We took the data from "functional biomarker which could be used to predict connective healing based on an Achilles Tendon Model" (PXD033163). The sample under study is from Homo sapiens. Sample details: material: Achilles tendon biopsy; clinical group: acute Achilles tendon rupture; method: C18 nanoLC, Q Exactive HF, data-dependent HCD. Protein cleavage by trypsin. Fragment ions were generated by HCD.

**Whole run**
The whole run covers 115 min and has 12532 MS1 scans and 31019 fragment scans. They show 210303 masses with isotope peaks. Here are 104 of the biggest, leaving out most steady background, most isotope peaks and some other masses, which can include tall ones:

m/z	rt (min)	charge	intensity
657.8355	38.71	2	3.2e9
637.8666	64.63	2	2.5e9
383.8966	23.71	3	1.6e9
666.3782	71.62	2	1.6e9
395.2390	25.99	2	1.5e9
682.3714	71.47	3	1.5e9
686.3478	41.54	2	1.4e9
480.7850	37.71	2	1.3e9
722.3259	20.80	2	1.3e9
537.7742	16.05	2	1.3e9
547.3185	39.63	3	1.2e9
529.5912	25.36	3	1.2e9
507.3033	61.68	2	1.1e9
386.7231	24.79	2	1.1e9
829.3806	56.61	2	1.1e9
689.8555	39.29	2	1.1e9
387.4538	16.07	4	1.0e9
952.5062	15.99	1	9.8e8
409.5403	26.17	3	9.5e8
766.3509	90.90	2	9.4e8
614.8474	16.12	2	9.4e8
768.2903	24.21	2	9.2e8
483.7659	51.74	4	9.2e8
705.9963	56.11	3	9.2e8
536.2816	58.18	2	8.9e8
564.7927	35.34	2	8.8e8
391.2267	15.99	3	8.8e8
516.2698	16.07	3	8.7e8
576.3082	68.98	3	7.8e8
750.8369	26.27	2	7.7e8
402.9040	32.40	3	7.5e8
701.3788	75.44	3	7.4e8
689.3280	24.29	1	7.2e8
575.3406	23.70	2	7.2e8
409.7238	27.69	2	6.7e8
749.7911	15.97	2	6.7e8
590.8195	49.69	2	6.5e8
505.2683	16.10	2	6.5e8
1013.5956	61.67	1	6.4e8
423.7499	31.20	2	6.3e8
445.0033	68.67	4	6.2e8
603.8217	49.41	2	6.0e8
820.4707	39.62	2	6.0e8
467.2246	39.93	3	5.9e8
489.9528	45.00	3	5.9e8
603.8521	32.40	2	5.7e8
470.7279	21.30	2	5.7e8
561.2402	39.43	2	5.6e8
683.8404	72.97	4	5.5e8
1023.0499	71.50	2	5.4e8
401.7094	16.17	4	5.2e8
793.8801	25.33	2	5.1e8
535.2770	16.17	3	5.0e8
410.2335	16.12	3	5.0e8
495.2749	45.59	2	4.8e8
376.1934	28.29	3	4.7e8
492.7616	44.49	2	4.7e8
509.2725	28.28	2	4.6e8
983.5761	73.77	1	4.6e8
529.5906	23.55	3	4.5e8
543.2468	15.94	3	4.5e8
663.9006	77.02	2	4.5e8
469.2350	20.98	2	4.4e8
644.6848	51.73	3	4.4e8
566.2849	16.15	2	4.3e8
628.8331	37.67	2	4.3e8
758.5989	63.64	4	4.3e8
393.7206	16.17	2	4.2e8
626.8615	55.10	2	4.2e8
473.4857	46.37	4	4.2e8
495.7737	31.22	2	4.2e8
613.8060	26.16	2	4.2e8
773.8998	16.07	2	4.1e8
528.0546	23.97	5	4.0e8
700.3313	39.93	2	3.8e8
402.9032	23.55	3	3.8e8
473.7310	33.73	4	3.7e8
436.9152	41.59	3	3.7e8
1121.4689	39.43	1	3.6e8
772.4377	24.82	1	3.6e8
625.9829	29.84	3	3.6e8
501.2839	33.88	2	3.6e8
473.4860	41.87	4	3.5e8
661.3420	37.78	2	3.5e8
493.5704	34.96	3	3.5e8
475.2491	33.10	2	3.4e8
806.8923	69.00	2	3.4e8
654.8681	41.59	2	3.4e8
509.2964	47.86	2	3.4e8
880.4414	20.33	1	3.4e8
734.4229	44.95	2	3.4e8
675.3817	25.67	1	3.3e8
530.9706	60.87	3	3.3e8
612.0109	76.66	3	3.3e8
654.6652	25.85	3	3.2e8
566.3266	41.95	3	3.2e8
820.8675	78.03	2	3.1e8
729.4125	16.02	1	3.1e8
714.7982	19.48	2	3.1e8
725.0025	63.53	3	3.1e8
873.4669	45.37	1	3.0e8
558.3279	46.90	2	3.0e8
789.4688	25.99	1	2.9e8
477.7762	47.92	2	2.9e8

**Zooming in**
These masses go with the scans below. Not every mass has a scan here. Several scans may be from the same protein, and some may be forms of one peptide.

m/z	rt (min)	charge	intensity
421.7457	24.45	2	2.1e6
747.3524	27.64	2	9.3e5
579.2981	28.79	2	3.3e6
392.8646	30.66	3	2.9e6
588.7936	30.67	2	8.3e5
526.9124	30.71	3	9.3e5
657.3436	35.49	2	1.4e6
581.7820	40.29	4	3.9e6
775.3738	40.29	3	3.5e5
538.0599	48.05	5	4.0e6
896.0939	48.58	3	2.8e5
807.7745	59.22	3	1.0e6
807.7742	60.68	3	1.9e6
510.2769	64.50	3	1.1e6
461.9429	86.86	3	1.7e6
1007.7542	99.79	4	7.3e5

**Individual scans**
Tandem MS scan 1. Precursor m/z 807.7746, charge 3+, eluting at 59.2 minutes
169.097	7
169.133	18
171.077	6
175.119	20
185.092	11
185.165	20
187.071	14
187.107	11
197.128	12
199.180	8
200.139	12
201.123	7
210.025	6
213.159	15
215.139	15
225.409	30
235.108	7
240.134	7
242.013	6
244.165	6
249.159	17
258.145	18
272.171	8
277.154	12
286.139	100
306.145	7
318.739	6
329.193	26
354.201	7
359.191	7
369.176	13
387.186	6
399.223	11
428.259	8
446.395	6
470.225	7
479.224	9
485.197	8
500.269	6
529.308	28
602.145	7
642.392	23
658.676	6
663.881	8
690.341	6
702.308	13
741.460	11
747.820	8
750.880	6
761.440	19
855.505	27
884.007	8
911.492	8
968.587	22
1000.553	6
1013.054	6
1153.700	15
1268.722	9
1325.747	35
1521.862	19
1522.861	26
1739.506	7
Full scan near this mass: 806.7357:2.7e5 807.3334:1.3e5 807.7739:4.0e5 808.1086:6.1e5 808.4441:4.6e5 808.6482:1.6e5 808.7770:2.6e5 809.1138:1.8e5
Matched peaks: 175.119 (y(1) +R) | 272.171 (y(2) +P) | 329.193 (y(3) +G) | 428.259 (y(4) +V) | 529.308 (y(5) +T) | 642.392 (y(6) +I) | 741.460 (y(7) +V) | 855.505 (y(8) +N) | 968.587 (y(9) +L) | 1153.700 (y(10) +K[+57.0215]) | 1268.722 (y(11) +D) | 1325.747 (y(12) +G) | 1521.862 (y(14) +PV) | 761.440 (y(14)(2+)) | 187.071 (b(2) +AD) | 286.139 (b(3) +V) | 399.223 (b(4) +L) | 500.269 (b(5) +T) | 258.145 (a(3)) | 169.133 (PV-CO internal) | 185.165 (VL-CO internal) | 197.128 (PV internal) | 201.123 (TV internal) | 213.159 (VL internal) | 215.139 (LT internal) | 369.176 (PVGD internal) | 1522.861 (y(14) 13C)
Likeliest peptide: ADVLTTGAGNPVGDK[+57.0215]LNVITVGPR
P(correct): 0.85
Runners-up: ADVLTTGAGNPVGD[+57.0215]KLNVITVGPR - 0.05
These differ only in where the modification sits.
From: Catalase (CAT, P04040)

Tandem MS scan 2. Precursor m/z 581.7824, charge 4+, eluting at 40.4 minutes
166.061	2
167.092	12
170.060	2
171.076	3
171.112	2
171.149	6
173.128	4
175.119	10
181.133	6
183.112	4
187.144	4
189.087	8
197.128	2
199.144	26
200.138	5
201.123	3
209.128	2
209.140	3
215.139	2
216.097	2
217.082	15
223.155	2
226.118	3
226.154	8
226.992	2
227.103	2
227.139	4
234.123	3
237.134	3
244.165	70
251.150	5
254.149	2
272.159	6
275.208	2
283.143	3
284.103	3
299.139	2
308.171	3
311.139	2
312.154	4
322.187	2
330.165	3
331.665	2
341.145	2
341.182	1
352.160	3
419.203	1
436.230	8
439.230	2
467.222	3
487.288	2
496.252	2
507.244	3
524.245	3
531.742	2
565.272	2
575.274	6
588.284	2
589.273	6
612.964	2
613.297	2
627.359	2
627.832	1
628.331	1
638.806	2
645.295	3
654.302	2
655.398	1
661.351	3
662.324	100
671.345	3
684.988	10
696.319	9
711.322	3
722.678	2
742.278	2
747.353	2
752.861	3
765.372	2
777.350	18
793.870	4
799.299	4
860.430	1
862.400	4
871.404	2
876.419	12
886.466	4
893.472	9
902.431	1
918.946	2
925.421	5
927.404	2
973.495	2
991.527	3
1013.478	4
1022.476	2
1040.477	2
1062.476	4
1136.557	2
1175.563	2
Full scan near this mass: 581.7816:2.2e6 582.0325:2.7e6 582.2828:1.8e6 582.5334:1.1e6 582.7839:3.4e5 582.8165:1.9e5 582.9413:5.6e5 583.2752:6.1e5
Matched peaks: 175.119 (y(1) +R) | 322.187 (y(2) +F) | 436.230 (y(3) +N) | 565.272 (y(4) +E) | 283.143 (y(4)(2+)) | 662.324 (y(5) +P) | 331.665 (y(5)(2+)) | 777.350 (y(6) +D) | 876.419 (y(7) +V) | 1013.478 (y(8) +H) | 507.244 (y(8)(2+)) | 627.832 (y(10)(2+) +KL) | 216.097 (b(2) +SQ) | 419.203 (y(3)-NH3) | 645.295 (y(5)-NH3) | 312.154 (b(3)-NH3) | 330.165 (LSE internal) | 341.145 (PEN internal) | 352.160 (HVD internal) | 467.222 (SELH internal) | 628.331 (y(10)(2+) 13C)
Likeliest peptide: SQLSELHC[+57.0215]DKLHVDPENFR
P(correct): 0.99
From: Hemoglobin subunit delta (HBD, P02042) (or a close relative)

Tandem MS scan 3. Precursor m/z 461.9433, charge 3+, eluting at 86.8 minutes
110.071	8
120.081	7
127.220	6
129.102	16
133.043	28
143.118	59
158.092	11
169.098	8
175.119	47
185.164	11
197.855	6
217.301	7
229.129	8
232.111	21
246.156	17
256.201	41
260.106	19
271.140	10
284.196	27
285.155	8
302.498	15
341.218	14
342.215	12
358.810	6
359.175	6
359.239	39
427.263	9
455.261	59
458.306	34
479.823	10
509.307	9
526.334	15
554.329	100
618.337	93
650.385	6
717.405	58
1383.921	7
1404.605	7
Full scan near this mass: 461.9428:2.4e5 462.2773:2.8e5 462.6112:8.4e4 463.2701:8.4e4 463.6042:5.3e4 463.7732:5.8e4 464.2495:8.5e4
Matched peaks: 175.119 (y(1) +R) | 246.156 (y(2) +A) | 359.239 (y(3) +L) | 458.306 (y(4) +V) | 618.337 (y(5) +C[+57.0215]) | 717.405 (y(6) +V) | 284.196 (b(2) +[+57.0215]-LL) | 341.218 (b(3) +G) | 455.261 (b(4) +N) | 554.329 (b(5) +V) | 158.092 (y(1)-NH3) | 229.129 (y(2)-NH3) | 342.215 (y(3)-NH3) | 650.385 (b(6)-NH3) | 143.118 (a(1)) | 256.201 (a(2)) | 427.263 (a(4)) | 526.334 (a(5)) | 232.111 (VC[+57.0215]-CO internal) | 260.106 (VC[+57.0215] internal) | 271.140 (GNV internal) | 285.155 (LGN internal) | 359.175 (VC[+57.0215]V internal) | 133.043 (Imm-C(cam))
Likeliest peptide: [+57.0215]-LLGNVLVC[+57.0215]VLAR
P(correct): 0.75
From: Hemoglobin subunit delta (HBD, P02042) (or a close relative), if the peptide is right

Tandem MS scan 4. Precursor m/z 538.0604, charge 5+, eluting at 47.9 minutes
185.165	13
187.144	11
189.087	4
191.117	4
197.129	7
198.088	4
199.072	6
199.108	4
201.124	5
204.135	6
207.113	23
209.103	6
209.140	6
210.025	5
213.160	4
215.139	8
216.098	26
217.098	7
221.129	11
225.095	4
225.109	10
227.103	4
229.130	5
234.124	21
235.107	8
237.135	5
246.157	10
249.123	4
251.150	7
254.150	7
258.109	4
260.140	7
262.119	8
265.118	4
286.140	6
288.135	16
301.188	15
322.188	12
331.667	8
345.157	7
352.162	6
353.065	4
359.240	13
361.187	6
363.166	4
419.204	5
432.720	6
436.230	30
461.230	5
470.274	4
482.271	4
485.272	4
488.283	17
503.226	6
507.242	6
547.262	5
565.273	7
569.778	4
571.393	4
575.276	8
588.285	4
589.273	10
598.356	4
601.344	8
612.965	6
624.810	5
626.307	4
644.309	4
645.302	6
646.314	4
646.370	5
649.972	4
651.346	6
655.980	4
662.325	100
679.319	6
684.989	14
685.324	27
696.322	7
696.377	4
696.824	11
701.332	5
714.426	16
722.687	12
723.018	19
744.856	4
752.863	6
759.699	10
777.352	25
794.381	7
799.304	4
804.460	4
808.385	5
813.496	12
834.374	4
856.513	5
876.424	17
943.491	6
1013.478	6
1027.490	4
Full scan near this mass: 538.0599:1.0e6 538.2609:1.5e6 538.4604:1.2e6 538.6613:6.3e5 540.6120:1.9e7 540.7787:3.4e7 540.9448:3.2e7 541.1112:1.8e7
Matched peaks: nothing assigned
Likeliest peptide: no confident match

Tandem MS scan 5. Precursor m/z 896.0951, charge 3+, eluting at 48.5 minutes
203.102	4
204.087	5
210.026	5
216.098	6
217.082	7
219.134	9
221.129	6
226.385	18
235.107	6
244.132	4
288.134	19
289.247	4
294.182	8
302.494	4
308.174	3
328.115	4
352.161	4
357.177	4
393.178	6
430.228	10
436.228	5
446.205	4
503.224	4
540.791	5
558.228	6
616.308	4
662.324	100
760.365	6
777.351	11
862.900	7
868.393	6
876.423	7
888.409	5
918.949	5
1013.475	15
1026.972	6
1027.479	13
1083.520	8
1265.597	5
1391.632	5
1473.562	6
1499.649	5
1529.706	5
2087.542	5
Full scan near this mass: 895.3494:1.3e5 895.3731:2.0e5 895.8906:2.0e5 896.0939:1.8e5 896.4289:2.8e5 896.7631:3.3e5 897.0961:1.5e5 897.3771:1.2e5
Matched peaks: 436.228 (y(3) +NFR) | 662.324 (y(5) +PE) | 777.351 (y(6) +D) | 876.423 (y(7) +V) | 1013.475 (y(8) +H) | 1529.706 (y(12)) | 918.949 (y(14)(2+) +LH[+57.0215]) | 1026.972 (y(16)(2+) +SE) | 1083.520 (y(17)(2+) +L) | 393.178 (b(4)) | 288.134 (b(3)-H2O) | 503.224 (b(5)-H2O) | 616.308 (b(6)-H2O) | 216.098 (SQ internal) | 217.082 (SE internal) | 235.107 (FS internal) | 308.174 (LH[+57.0215] internal) | 352.161 (HVD internal) | 1027.479 (y(16)(2+) 13C)
Likeliest peptide: GTFSQLSELH[+57.0215]C[+57.0215]DKLHVDPENFR
P(correct): 0.35
From: Hemoglobin subunit delta (HBD, P02042) (or a close relative), if the peptide is right

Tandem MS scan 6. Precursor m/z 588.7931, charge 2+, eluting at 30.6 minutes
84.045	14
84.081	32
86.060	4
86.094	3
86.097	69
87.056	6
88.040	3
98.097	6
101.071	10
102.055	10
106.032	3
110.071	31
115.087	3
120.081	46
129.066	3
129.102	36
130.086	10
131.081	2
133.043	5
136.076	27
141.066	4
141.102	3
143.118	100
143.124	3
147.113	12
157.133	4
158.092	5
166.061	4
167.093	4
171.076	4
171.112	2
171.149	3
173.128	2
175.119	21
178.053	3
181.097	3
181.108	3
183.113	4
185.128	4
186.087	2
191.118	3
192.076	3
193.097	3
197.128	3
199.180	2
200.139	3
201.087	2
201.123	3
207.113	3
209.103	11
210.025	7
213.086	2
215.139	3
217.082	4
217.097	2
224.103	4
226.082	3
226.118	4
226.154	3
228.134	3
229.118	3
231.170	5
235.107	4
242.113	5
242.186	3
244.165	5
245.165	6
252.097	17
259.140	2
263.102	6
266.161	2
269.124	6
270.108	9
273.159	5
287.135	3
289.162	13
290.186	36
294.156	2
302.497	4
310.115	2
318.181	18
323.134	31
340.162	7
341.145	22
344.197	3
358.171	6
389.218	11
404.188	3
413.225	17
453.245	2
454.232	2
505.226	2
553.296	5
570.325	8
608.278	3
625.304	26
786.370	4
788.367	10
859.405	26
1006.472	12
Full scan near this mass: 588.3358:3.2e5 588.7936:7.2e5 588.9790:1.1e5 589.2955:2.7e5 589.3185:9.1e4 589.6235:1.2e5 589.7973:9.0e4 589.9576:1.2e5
Matched peaks: 175.119 (y(1) +R) | 413.225 (y(3) +TH) | 625.304 (y(5) +PD) | 788.367 (y(6) +Y) | 859.405 (y(7) +A) | 1006.472 (y(8) +F) | 171.112 (b(1) +[+57.0215]-L) | 318.181 (b(2) +F) | 389.218 (b(3) +A) | 158.092 (y(1)-NH3) | 608.278 (y(5)-NH3) | 143.118 (a(1)) | 290.186 (a(2)) | 207.113 (AY-CO internal) | 213.086 (PD internal) | 217.082 (DT internal) | 235.107 (AY internal) | 86.097 (Imm-L/I) | 88.040 (Imm-D) | 110.071 (Imm-H) | 120.081 (Imm-F) | 136.076 (Imm-Y)
Likeliest peptide: [+57.0215]-LFAYPDTHR
P(correct): 0.85
From: Catalase (CAT, P04040)

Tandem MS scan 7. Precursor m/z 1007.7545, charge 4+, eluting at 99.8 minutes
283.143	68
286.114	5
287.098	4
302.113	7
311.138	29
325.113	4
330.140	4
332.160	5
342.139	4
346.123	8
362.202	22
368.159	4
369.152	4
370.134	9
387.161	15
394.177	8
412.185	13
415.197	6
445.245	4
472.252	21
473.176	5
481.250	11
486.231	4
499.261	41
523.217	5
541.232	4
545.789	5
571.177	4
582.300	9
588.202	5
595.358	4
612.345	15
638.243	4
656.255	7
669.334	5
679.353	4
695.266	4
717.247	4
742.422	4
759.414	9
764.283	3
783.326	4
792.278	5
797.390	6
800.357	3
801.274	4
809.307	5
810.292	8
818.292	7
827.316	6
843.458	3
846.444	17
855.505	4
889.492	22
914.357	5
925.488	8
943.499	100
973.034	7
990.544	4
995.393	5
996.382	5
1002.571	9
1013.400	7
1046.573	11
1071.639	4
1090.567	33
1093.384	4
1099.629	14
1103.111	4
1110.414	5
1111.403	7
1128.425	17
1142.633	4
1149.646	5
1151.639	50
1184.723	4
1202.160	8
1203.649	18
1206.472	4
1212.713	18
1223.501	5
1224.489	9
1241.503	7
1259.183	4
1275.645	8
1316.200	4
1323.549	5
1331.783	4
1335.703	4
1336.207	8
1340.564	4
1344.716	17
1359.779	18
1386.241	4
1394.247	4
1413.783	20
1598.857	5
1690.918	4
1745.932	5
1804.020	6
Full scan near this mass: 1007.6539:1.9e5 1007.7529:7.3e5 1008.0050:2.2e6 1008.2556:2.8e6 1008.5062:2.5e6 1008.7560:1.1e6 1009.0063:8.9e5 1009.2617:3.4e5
Matched peaks: 362.202 (y(3) +SQK) | 499.261 (y(4) +H) | 612.345 (y(5) +I) | 759.414 (y(6) +F) | 846.444 (y(7) +S) | 943.499 (y(8) +P) | 472.252 (y(8)(2+)) | 1090.567 (y(9) +F) | 545.789 (y(9)(2+)) | 1203.649 (y(10) +L) | 1413.783 (y(12) +PI) | 973.034 (y(16)(2+)) | 1046.573 (y(17)(2+) +F) | 1103.111 (y(18)(2+) +I) | 1151.639 (y(19)(2+) +P) | 1202.160 (y(20)(2+) +T) | 1259.183 (y(21)(2+) +N) | 1316.200 (y(22)(2+) +N) | 1344.716 (y(23)(2+) +G) | 1394.247 (y(24)(2+) +V) | 311.138 (b(2) +FY) | 412.185 (b(3) +T) | 541.232 (b(4) +E) | 656.255 (b(5) +D) | 827.316 (b(7) +GN) | 1013.400 (b(8) +W) | 1128.425 (b(9) +D) | 1241.503 (b(10) +L) | 481.250 (y(4)-H2O) | 925.488 (y(8)-H2O) | 1142.633 (y(19)-H2O(2+)) | 1335.703 (y(23)-H2O(2+)) | 1336.207 (y(23)-NH3(2+)) | 394.177 (b(3)-H2O) | 523.217 (b(4)-H2O) | 638.243 (b(5)-H2O) | 695.266 (b(6)-H2O) | 809.307 (b(7)-H2O) | 810.292 (b(7)-NH3) | 995.393 (b(8)-H2O) | 1110.414 (b(9)-H2O) | 1111.403 (b(9)-NH3) | 1223.501 (b(10)-H2O) | 1224.489 (b(10)-NH3) | 1323.549 (b(11)-NH3) | 283.143 (a(2)) | 286.114 (GNN internal) | 287.098 (DGN internal) | 302.113 (WD internal) | 330.140 (NNT internal) | 332.160 (FPS internal) | 346.123 (TED internal) | 387.161 (GNNT internal) | 415.197 (WDL internal) | 445.245 (LFPS internal) | 473.176 (DGNW internal) | 582.300 (PSFIH internal) | 669.334 (PSFIHS internal)
Likeliest peptide: FYTEDGNWDLVGNNTPIFFIRDPILFPSFIHSQK
P(correct): 0.99
From: Catalase (CAT, P04040)

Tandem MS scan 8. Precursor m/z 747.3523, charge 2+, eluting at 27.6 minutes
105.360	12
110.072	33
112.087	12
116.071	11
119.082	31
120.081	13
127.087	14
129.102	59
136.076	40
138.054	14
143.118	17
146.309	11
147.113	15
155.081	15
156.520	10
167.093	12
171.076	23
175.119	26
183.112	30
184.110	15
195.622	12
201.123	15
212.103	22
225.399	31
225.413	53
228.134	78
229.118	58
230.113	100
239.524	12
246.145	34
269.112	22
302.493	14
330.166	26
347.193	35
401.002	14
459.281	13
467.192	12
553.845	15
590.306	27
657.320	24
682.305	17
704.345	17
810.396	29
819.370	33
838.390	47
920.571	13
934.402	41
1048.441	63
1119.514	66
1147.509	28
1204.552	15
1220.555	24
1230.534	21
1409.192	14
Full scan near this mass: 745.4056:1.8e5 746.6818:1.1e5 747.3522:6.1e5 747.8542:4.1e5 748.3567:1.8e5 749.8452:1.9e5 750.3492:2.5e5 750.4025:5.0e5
Matched peaks: 246.145 (y(2) +QV) | 347.193 (y(3) +T) | 590.306 (b(5)) | 704.345 (b(6) +N) | 819.370 (b(7) +D) | 934.402 (b(8) +D) | 1048.441 (b(9) +N) | 1147.509 (b(10) +V) | 228.134 (y(2)-H2O) | 229.118 (y(2)-NH3) | 330.166 (y(3)-NH3) | 657.320 (y(6)-H2O) | 1230.534 (b(11)-H2O) | 1119.514 (a(10)) | 112.087 (Imm-R-NH3) | 120.081 (Imm-F)
Likeliest peptide: RFNTANDDNVTQV
P(correct): 0.99
From: Catalase (CAT, P04040)

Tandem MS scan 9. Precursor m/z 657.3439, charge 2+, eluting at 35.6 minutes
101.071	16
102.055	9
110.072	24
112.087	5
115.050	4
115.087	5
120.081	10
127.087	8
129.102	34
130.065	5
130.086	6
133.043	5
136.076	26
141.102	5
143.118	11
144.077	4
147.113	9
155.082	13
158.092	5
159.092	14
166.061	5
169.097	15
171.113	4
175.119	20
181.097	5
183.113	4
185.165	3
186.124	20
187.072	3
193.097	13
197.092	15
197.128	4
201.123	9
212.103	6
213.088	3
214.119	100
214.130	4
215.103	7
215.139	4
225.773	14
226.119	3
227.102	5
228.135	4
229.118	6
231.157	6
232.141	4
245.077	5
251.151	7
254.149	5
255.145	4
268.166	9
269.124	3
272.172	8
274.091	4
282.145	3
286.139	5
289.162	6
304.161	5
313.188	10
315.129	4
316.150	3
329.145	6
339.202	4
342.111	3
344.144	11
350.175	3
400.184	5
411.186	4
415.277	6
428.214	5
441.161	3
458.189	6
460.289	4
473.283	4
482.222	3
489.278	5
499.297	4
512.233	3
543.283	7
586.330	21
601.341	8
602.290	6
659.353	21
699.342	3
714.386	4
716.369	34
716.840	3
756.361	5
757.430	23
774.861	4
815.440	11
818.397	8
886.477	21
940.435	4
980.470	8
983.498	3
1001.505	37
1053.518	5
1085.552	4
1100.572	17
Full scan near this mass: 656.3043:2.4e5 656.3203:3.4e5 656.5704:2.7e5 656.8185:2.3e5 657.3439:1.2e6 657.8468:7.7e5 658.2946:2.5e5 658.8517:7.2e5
Matched peaks: 175.119 (y(1) +R) | 232.141 (y(2) +G) | 659.353 (y(6)) | 716.369 (y(7) +G) | 815.440 (y(8) +V) | 886.477 (y(9) +A) | 1001.505 (y(10) +D) | 1100.572 (y(11) +V) | 214.119 (b(2) +VN) | 313.188 (b(3) +V) | 428.214 (b(4) +D) | 158.092 (y(1)-NH3) | 214.130 (y(2)-H2O) | 699.342 (y(7)-NH3) | 350.175 (y(7)-NH3(2+)) | 983.498 (y(10)-H2O) | 197.092 (b(2)-NH3) | 411.186 (b(4)-NH3) | 482.222 (b(5)-NH3) | 186.124 (a(2)) | 228.135 (AVG internal) | 286.139 (VDA internal) | 315.129 (GE[+57.0215]A internal) | 329.145 (NVD internal) | 400.184 (NVDA internal) | 112.087 (Imm-R-NH3)
Likeliest peptide: VNVDAVGGE[+57.0215]ALGR
P(correct): 0.40
From: Hemoglobin subunit delta (HBD, P02042) (or a close relative), if the peptide is right

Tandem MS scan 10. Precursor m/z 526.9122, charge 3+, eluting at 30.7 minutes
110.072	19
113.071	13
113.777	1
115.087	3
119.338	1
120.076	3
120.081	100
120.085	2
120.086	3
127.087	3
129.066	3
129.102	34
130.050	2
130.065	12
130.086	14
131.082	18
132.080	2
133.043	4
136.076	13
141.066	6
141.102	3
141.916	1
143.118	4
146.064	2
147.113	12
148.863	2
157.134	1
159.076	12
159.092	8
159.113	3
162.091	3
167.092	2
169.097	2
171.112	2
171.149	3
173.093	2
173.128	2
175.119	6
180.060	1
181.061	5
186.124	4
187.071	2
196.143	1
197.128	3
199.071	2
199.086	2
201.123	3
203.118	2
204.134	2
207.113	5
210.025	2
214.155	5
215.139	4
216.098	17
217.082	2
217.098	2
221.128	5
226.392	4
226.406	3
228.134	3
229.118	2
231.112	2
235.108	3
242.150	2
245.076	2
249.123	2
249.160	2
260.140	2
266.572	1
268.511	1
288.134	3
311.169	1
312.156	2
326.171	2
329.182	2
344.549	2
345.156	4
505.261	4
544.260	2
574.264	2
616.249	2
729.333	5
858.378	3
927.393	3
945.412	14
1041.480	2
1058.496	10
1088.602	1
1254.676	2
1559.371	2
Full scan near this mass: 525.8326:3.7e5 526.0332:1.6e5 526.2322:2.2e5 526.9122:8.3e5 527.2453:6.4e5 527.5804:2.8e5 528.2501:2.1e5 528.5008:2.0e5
Matched peaks: 147.113 (y(1) +K) | 616.249 (y(4) +H[+57.0215]C[+57.0215]D) | 729.333 (y(5) +L) | 858.378 (y(6) +E) | 945.412 (y(7) +S) | 1058.496 (y(8) +L) | 159.076 (b(2) +GT) | 129.102 (y(1)-H2O) | 130.086 (y(1)-NH3) | 927.393 (y(7)-H2O) | 141.066 (b(2)-H2O) | 288.134 (b(3)-H2O) | 131.082 (a(2)) | 173.128 (LS-CO internal) | 199.071 (SE-H2O internal) | 201.123 (LS internal) | 207.113 (FS-CO internal) | 214.155 (QL-CO internal) | 216.098 (SQ internal) | 217.082 (SE internal) | 217.098 (FS-H2O internal) | 221.128 (TF-CO internal) | 231.112 (TF-H2O internal) | 235.108 (FS internal) | 242.150 (QL internal) | 249.123 (TF internal) | 311.169 (SQL-H2O internal) | 329.182 (SQL internal) | 110.072 (Imm-H) | 120.081 (Imm-F) | 133.043 (Imm-C(cam))
Likeliest peptide: GTFSQLSELH[+57.0215]C[+57.0215]DK
P(correct): 0.60
Runners-up: GTFSQLSELHC[+57.0215]D[+57.0215]K - 0.15
These differ only in where the modification sits.
From: Hemoglobin subunit delta (HBD, P02042) (or a close relative), if the peptide is right

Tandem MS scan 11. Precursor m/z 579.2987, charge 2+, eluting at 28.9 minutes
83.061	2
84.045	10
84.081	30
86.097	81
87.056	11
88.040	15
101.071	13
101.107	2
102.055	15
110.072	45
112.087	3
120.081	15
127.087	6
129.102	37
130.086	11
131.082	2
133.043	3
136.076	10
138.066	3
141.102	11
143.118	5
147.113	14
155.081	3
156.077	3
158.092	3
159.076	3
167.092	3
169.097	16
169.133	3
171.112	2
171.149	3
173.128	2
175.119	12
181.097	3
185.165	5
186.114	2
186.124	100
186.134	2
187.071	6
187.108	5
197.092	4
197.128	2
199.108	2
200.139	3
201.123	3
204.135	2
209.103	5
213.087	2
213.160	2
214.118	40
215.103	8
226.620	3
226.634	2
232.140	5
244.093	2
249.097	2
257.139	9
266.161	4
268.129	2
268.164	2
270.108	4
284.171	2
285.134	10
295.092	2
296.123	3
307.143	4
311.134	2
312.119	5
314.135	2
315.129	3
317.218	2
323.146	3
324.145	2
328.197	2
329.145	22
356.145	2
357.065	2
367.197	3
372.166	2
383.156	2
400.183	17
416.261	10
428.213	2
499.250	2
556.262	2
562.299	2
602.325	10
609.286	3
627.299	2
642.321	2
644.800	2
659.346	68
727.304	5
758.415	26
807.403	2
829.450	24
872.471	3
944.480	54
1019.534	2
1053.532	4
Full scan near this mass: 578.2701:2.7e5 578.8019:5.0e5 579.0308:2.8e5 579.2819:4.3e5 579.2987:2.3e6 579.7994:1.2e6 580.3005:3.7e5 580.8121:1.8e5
Matched peaks: 175.119 (y(1) +R) | 232.140 (y(2) +G) | 416.261 (y(4) +AL) | 602.325 (y(6) +GE) | 659.346 (y(7) +G) | 758.415 (y(8) +V) | 829.450 (y(9) +A) | 944.480 (y(10) +D) | 214.118 (b(2) +NV) | 329.145 (b(3) +D) | 400.183 (b(4) +A) | 499.250 (b(5) +V) | 158.092 (y(1)-NH3) | 328.197 (y(3)-NH3) | 642.321 (y(7)-NH3) | 197.092 (b(2)-NH3) | 311.134 (b(3)-H2O) | 312.119 (b(3)-NH3) | 383.156 (b(4)-NH3) | 87.056 (a(1)) | 186.124 (a(2)) | 143.118 (AV-CO internal) | 159.076 (DA-CO internal) | 171.112 (AV internal) | 187.071 (DA internal) | 187.108 (VD-CO internal) | 215.103 (VD internal) | 244.093 (GGE internal) | 315.129 (GGEA internal) | 84.045 (Imm-E-H2O) | 86.097 (Imm-L/I) | 88.040 (Imm-D) | 102.055 (Imm-E) | 112.087 (Imm-R-NH3)
Likeliest peptide: NVDAVGGEALGR
P(correct): 0.99
From: Hemoglobin subunit delta (HBD, P02042) (or a close relative)

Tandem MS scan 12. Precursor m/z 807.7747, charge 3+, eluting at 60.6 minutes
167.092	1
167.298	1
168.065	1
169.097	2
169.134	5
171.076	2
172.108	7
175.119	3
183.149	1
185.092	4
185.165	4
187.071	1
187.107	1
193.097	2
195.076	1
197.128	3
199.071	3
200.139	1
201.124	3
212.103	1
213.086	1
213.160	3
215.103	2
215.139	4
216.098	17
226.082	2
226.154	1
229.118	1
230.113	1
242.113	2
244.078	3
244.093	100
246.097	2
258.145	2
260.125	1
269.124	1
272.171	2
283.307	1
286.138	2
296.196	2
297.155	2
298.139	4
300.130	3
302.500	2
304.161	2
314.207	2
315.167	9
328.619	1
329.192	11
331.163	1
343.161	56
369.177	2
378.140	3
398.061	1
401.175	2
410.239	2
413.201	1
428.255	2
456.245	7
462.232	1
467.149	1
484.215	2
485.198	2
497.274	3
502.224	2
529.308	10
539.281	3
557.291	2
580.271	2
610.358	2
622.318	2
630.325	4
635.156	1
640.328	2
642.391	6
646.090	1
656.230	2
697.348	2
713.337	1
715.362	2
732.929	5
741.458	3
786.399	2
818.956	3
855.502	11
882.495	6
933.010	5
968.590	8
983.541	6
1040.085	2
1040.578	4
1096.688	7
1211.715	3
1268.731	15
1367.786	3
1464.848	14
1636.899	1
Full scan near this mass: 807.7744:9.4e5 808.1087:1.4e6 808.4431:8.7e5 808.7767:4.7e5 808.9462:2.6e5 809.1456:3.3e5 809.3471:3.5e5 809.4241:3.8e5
The same precursor as scan 1. A modification may sit on another residue here, which would move the fragments between the two sites. Shared peaks include that scan's y(2), y(3), y(4), y(5), y(6), y(7), y(8) and y(9).
Matched peaks: 175.119 (y(1) +R) | 272.171 (y(2) +P) | 329.192 (y(3) +G) | 428.255 (y(4) +V) | 529.308 (y(5) +T) | 642.391 (y(6) +I) | 741.458 (y(7) +V) | 855.502 (y(8) +N) | 968.590 (y(9) +L) | 1096.688 (y(10) +K) | 1211.715 (y(11) +D) | 1268.731 (y(12) +G) | 1367.786 (y(13) +V) | 1464.848 (y(14) +P) | 732.929 (y(14)(2+)) | 882.495 (y(18)(2+)) | 933.010 (y(19)(2+) +T) | 983.541 (y(20)(2+) +T) | 1040.085 (y(21)(2+) +L) | 244.093 (b(2) +[+57.0215]-AD) | 343.161 (b(3) +V) | 456.245 (b(4) +L) | 557.291 (b(5) +T) | 715.362 (b(7) +TG) | 786.399 (b(8) +A) | 226.082 (b(2)-H2O) | 539.281 (b(5)-H2O) | 640.328 (b(6)-H2O) | 697.348 (b(7)-H2O) | 216.098 (a(2)) | 315.167 (a(3)) | 169.134 (PV-CO internal) | 185.165 (VL-CO internal) | 187.107 (DV-CO internal) | 197.128 (PV internal) | 201.124 (TV internal) | 212.103 (NP internal) | 213.160 (VL internal) | 215.103 (DV internal) | 215.139 (LT internal) | 230.113 (TGA internal) | 242.113 (TTG-H2O internal) | 258.145 (TVG internal) | 260.125 (TTG internal) | 269.124 (GNP internal) | 296.196 (VLT-H2O internal) | 300.130 (GAGN internal) | 314.207 (VLT internal) | 331.163 (TTGA internal) | 369.177 (PVGD internal) | 497.274 (PVGDK internal) | 610.358 (PVGDKL internal) | 1040.578 (y(21)(2+) 13C)
Likeliest peptide: [+57.0215]-ADVLTTGAGNPVGDKLNVITVGPR
P(correct): 0.75
From: Catalase (CAT, P04040), if the peptide is right

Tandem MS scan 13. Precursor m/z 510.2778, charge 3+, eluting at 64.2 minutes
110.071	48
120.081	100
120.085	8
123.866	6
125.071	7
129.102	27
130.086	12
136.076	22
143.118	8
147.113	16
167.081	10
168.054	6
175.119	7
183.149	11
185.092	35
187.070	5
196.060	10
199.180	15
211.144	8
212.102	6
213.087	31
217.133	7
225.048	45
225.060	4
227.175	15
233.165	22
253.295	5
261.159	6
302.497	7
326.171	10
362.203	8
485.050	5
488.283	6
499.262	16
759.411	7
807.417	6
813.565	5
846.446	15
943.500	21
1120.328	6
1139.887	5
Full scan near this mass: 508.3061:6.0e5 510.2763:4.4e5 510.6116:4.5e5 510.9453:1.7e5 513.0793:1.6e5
Compared with scan 7, this peptide measures about 2499.18 Da lighter. The peaks in common include that scan's y(3), y(4), y(6), y(7) and y(8).
Matched peaks: 147.113 (y(1) +K) | 362.203 (y(3) +SQ) | 499.262 (y(4) +H) | 759.411 (y(6) +FI) | 846.446 (y(7) +S) | 943.500 (y(8) +P) | 213.087 (b(2) +DP) | 326.171 (b(3) +I) | 129.102 (y(1)-H2O) | 130.086 (y(1)-NH3) | 185.092 (a(2)) | 183.149 (PI-CO internal) | 199.180 (IL-CO internal) | 211.144 (PI internal) | 227.175 (IL internal) | 233.165 (LF-CO internal) | 261.159 (LF internal) | 110.071 (Imm-H) | 120.081 (Imm-F)
Likeliest peptide: DPILFPSFIHSQK
P(correct): 0.99
From: Catalase (CAT, P04040)

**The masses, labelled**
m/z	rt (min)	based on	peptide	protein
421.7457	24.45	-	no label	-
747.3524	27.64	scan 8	RFNTANDDNVTQV	CAT
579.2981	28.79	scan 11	NVDAVGGEALGR	HBD (or a close relative)
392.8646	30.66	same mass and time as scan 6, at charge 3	[+57.0215]-LFAYPDTHR	CAT
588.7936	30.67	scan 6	[+57.0215]-LFAYPDTHR	CAT
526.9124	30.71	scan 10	GTFSQLSELH[+57.0215]C[+57.0215]DK (uncertain)	HBD (or a close relative), if the peptide is right
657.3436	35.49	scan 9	VNVDAVGGE[+57.0215]ALGR (only a guess)	HBD (or a close relative), if the peptide is right
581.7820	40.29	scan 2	SQLSELHC[+57.0215]DKLHVDPENFR	HBD (or a close relative)
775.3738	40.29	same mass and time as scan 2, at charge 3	SQLSELHC[+57.0215]DKLHVDPENFR	HBD (or a close relative)
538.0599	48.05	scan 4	no label	-
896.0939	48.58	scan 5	GTFSQLSELH[+57.0215]C[+57.0215]DKLHVDPENFR (only a guess)	HBD (or a close relative), if the peptide is right
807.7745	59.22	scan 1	ADVLTTGAGNPVGDK[+57.0215]LNVITVGPR (site uncertain)	CAT
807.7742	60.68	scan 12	[+57.0215]-ADVLTTGAGNPVGDKLNVITVGPR (uncertain)	CAT, if the peptide is right
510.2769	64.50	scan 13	DPILFPSFIHSQK	CAT
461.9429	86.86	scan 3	[+57.0215]-LLGNVLVC[+57.0215]VLAR (uncertain)	HBD (or a close relative), if the peptide is right
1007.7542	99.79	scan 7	FYTEDGNWDLVGNNTPIFFIRDPILFPSFIHSQK	CAT

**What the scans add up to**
- Scans 1, 6, 7, 8 and 13: 5 peptides of Catalase (CAT, P04040). These scans cover residues 24-47, 136-169, 355-363 and 431-443 of its 527 residues. Scan 12 may belong here too.
- Scans 2 and 11: 2 peptides of Hemoglobin subunit delta (HBD, P02042). These scans cover residues 20-31 and 87-105 of its 147 residues. Scans 3, 5, 9 and 10 may belong here too.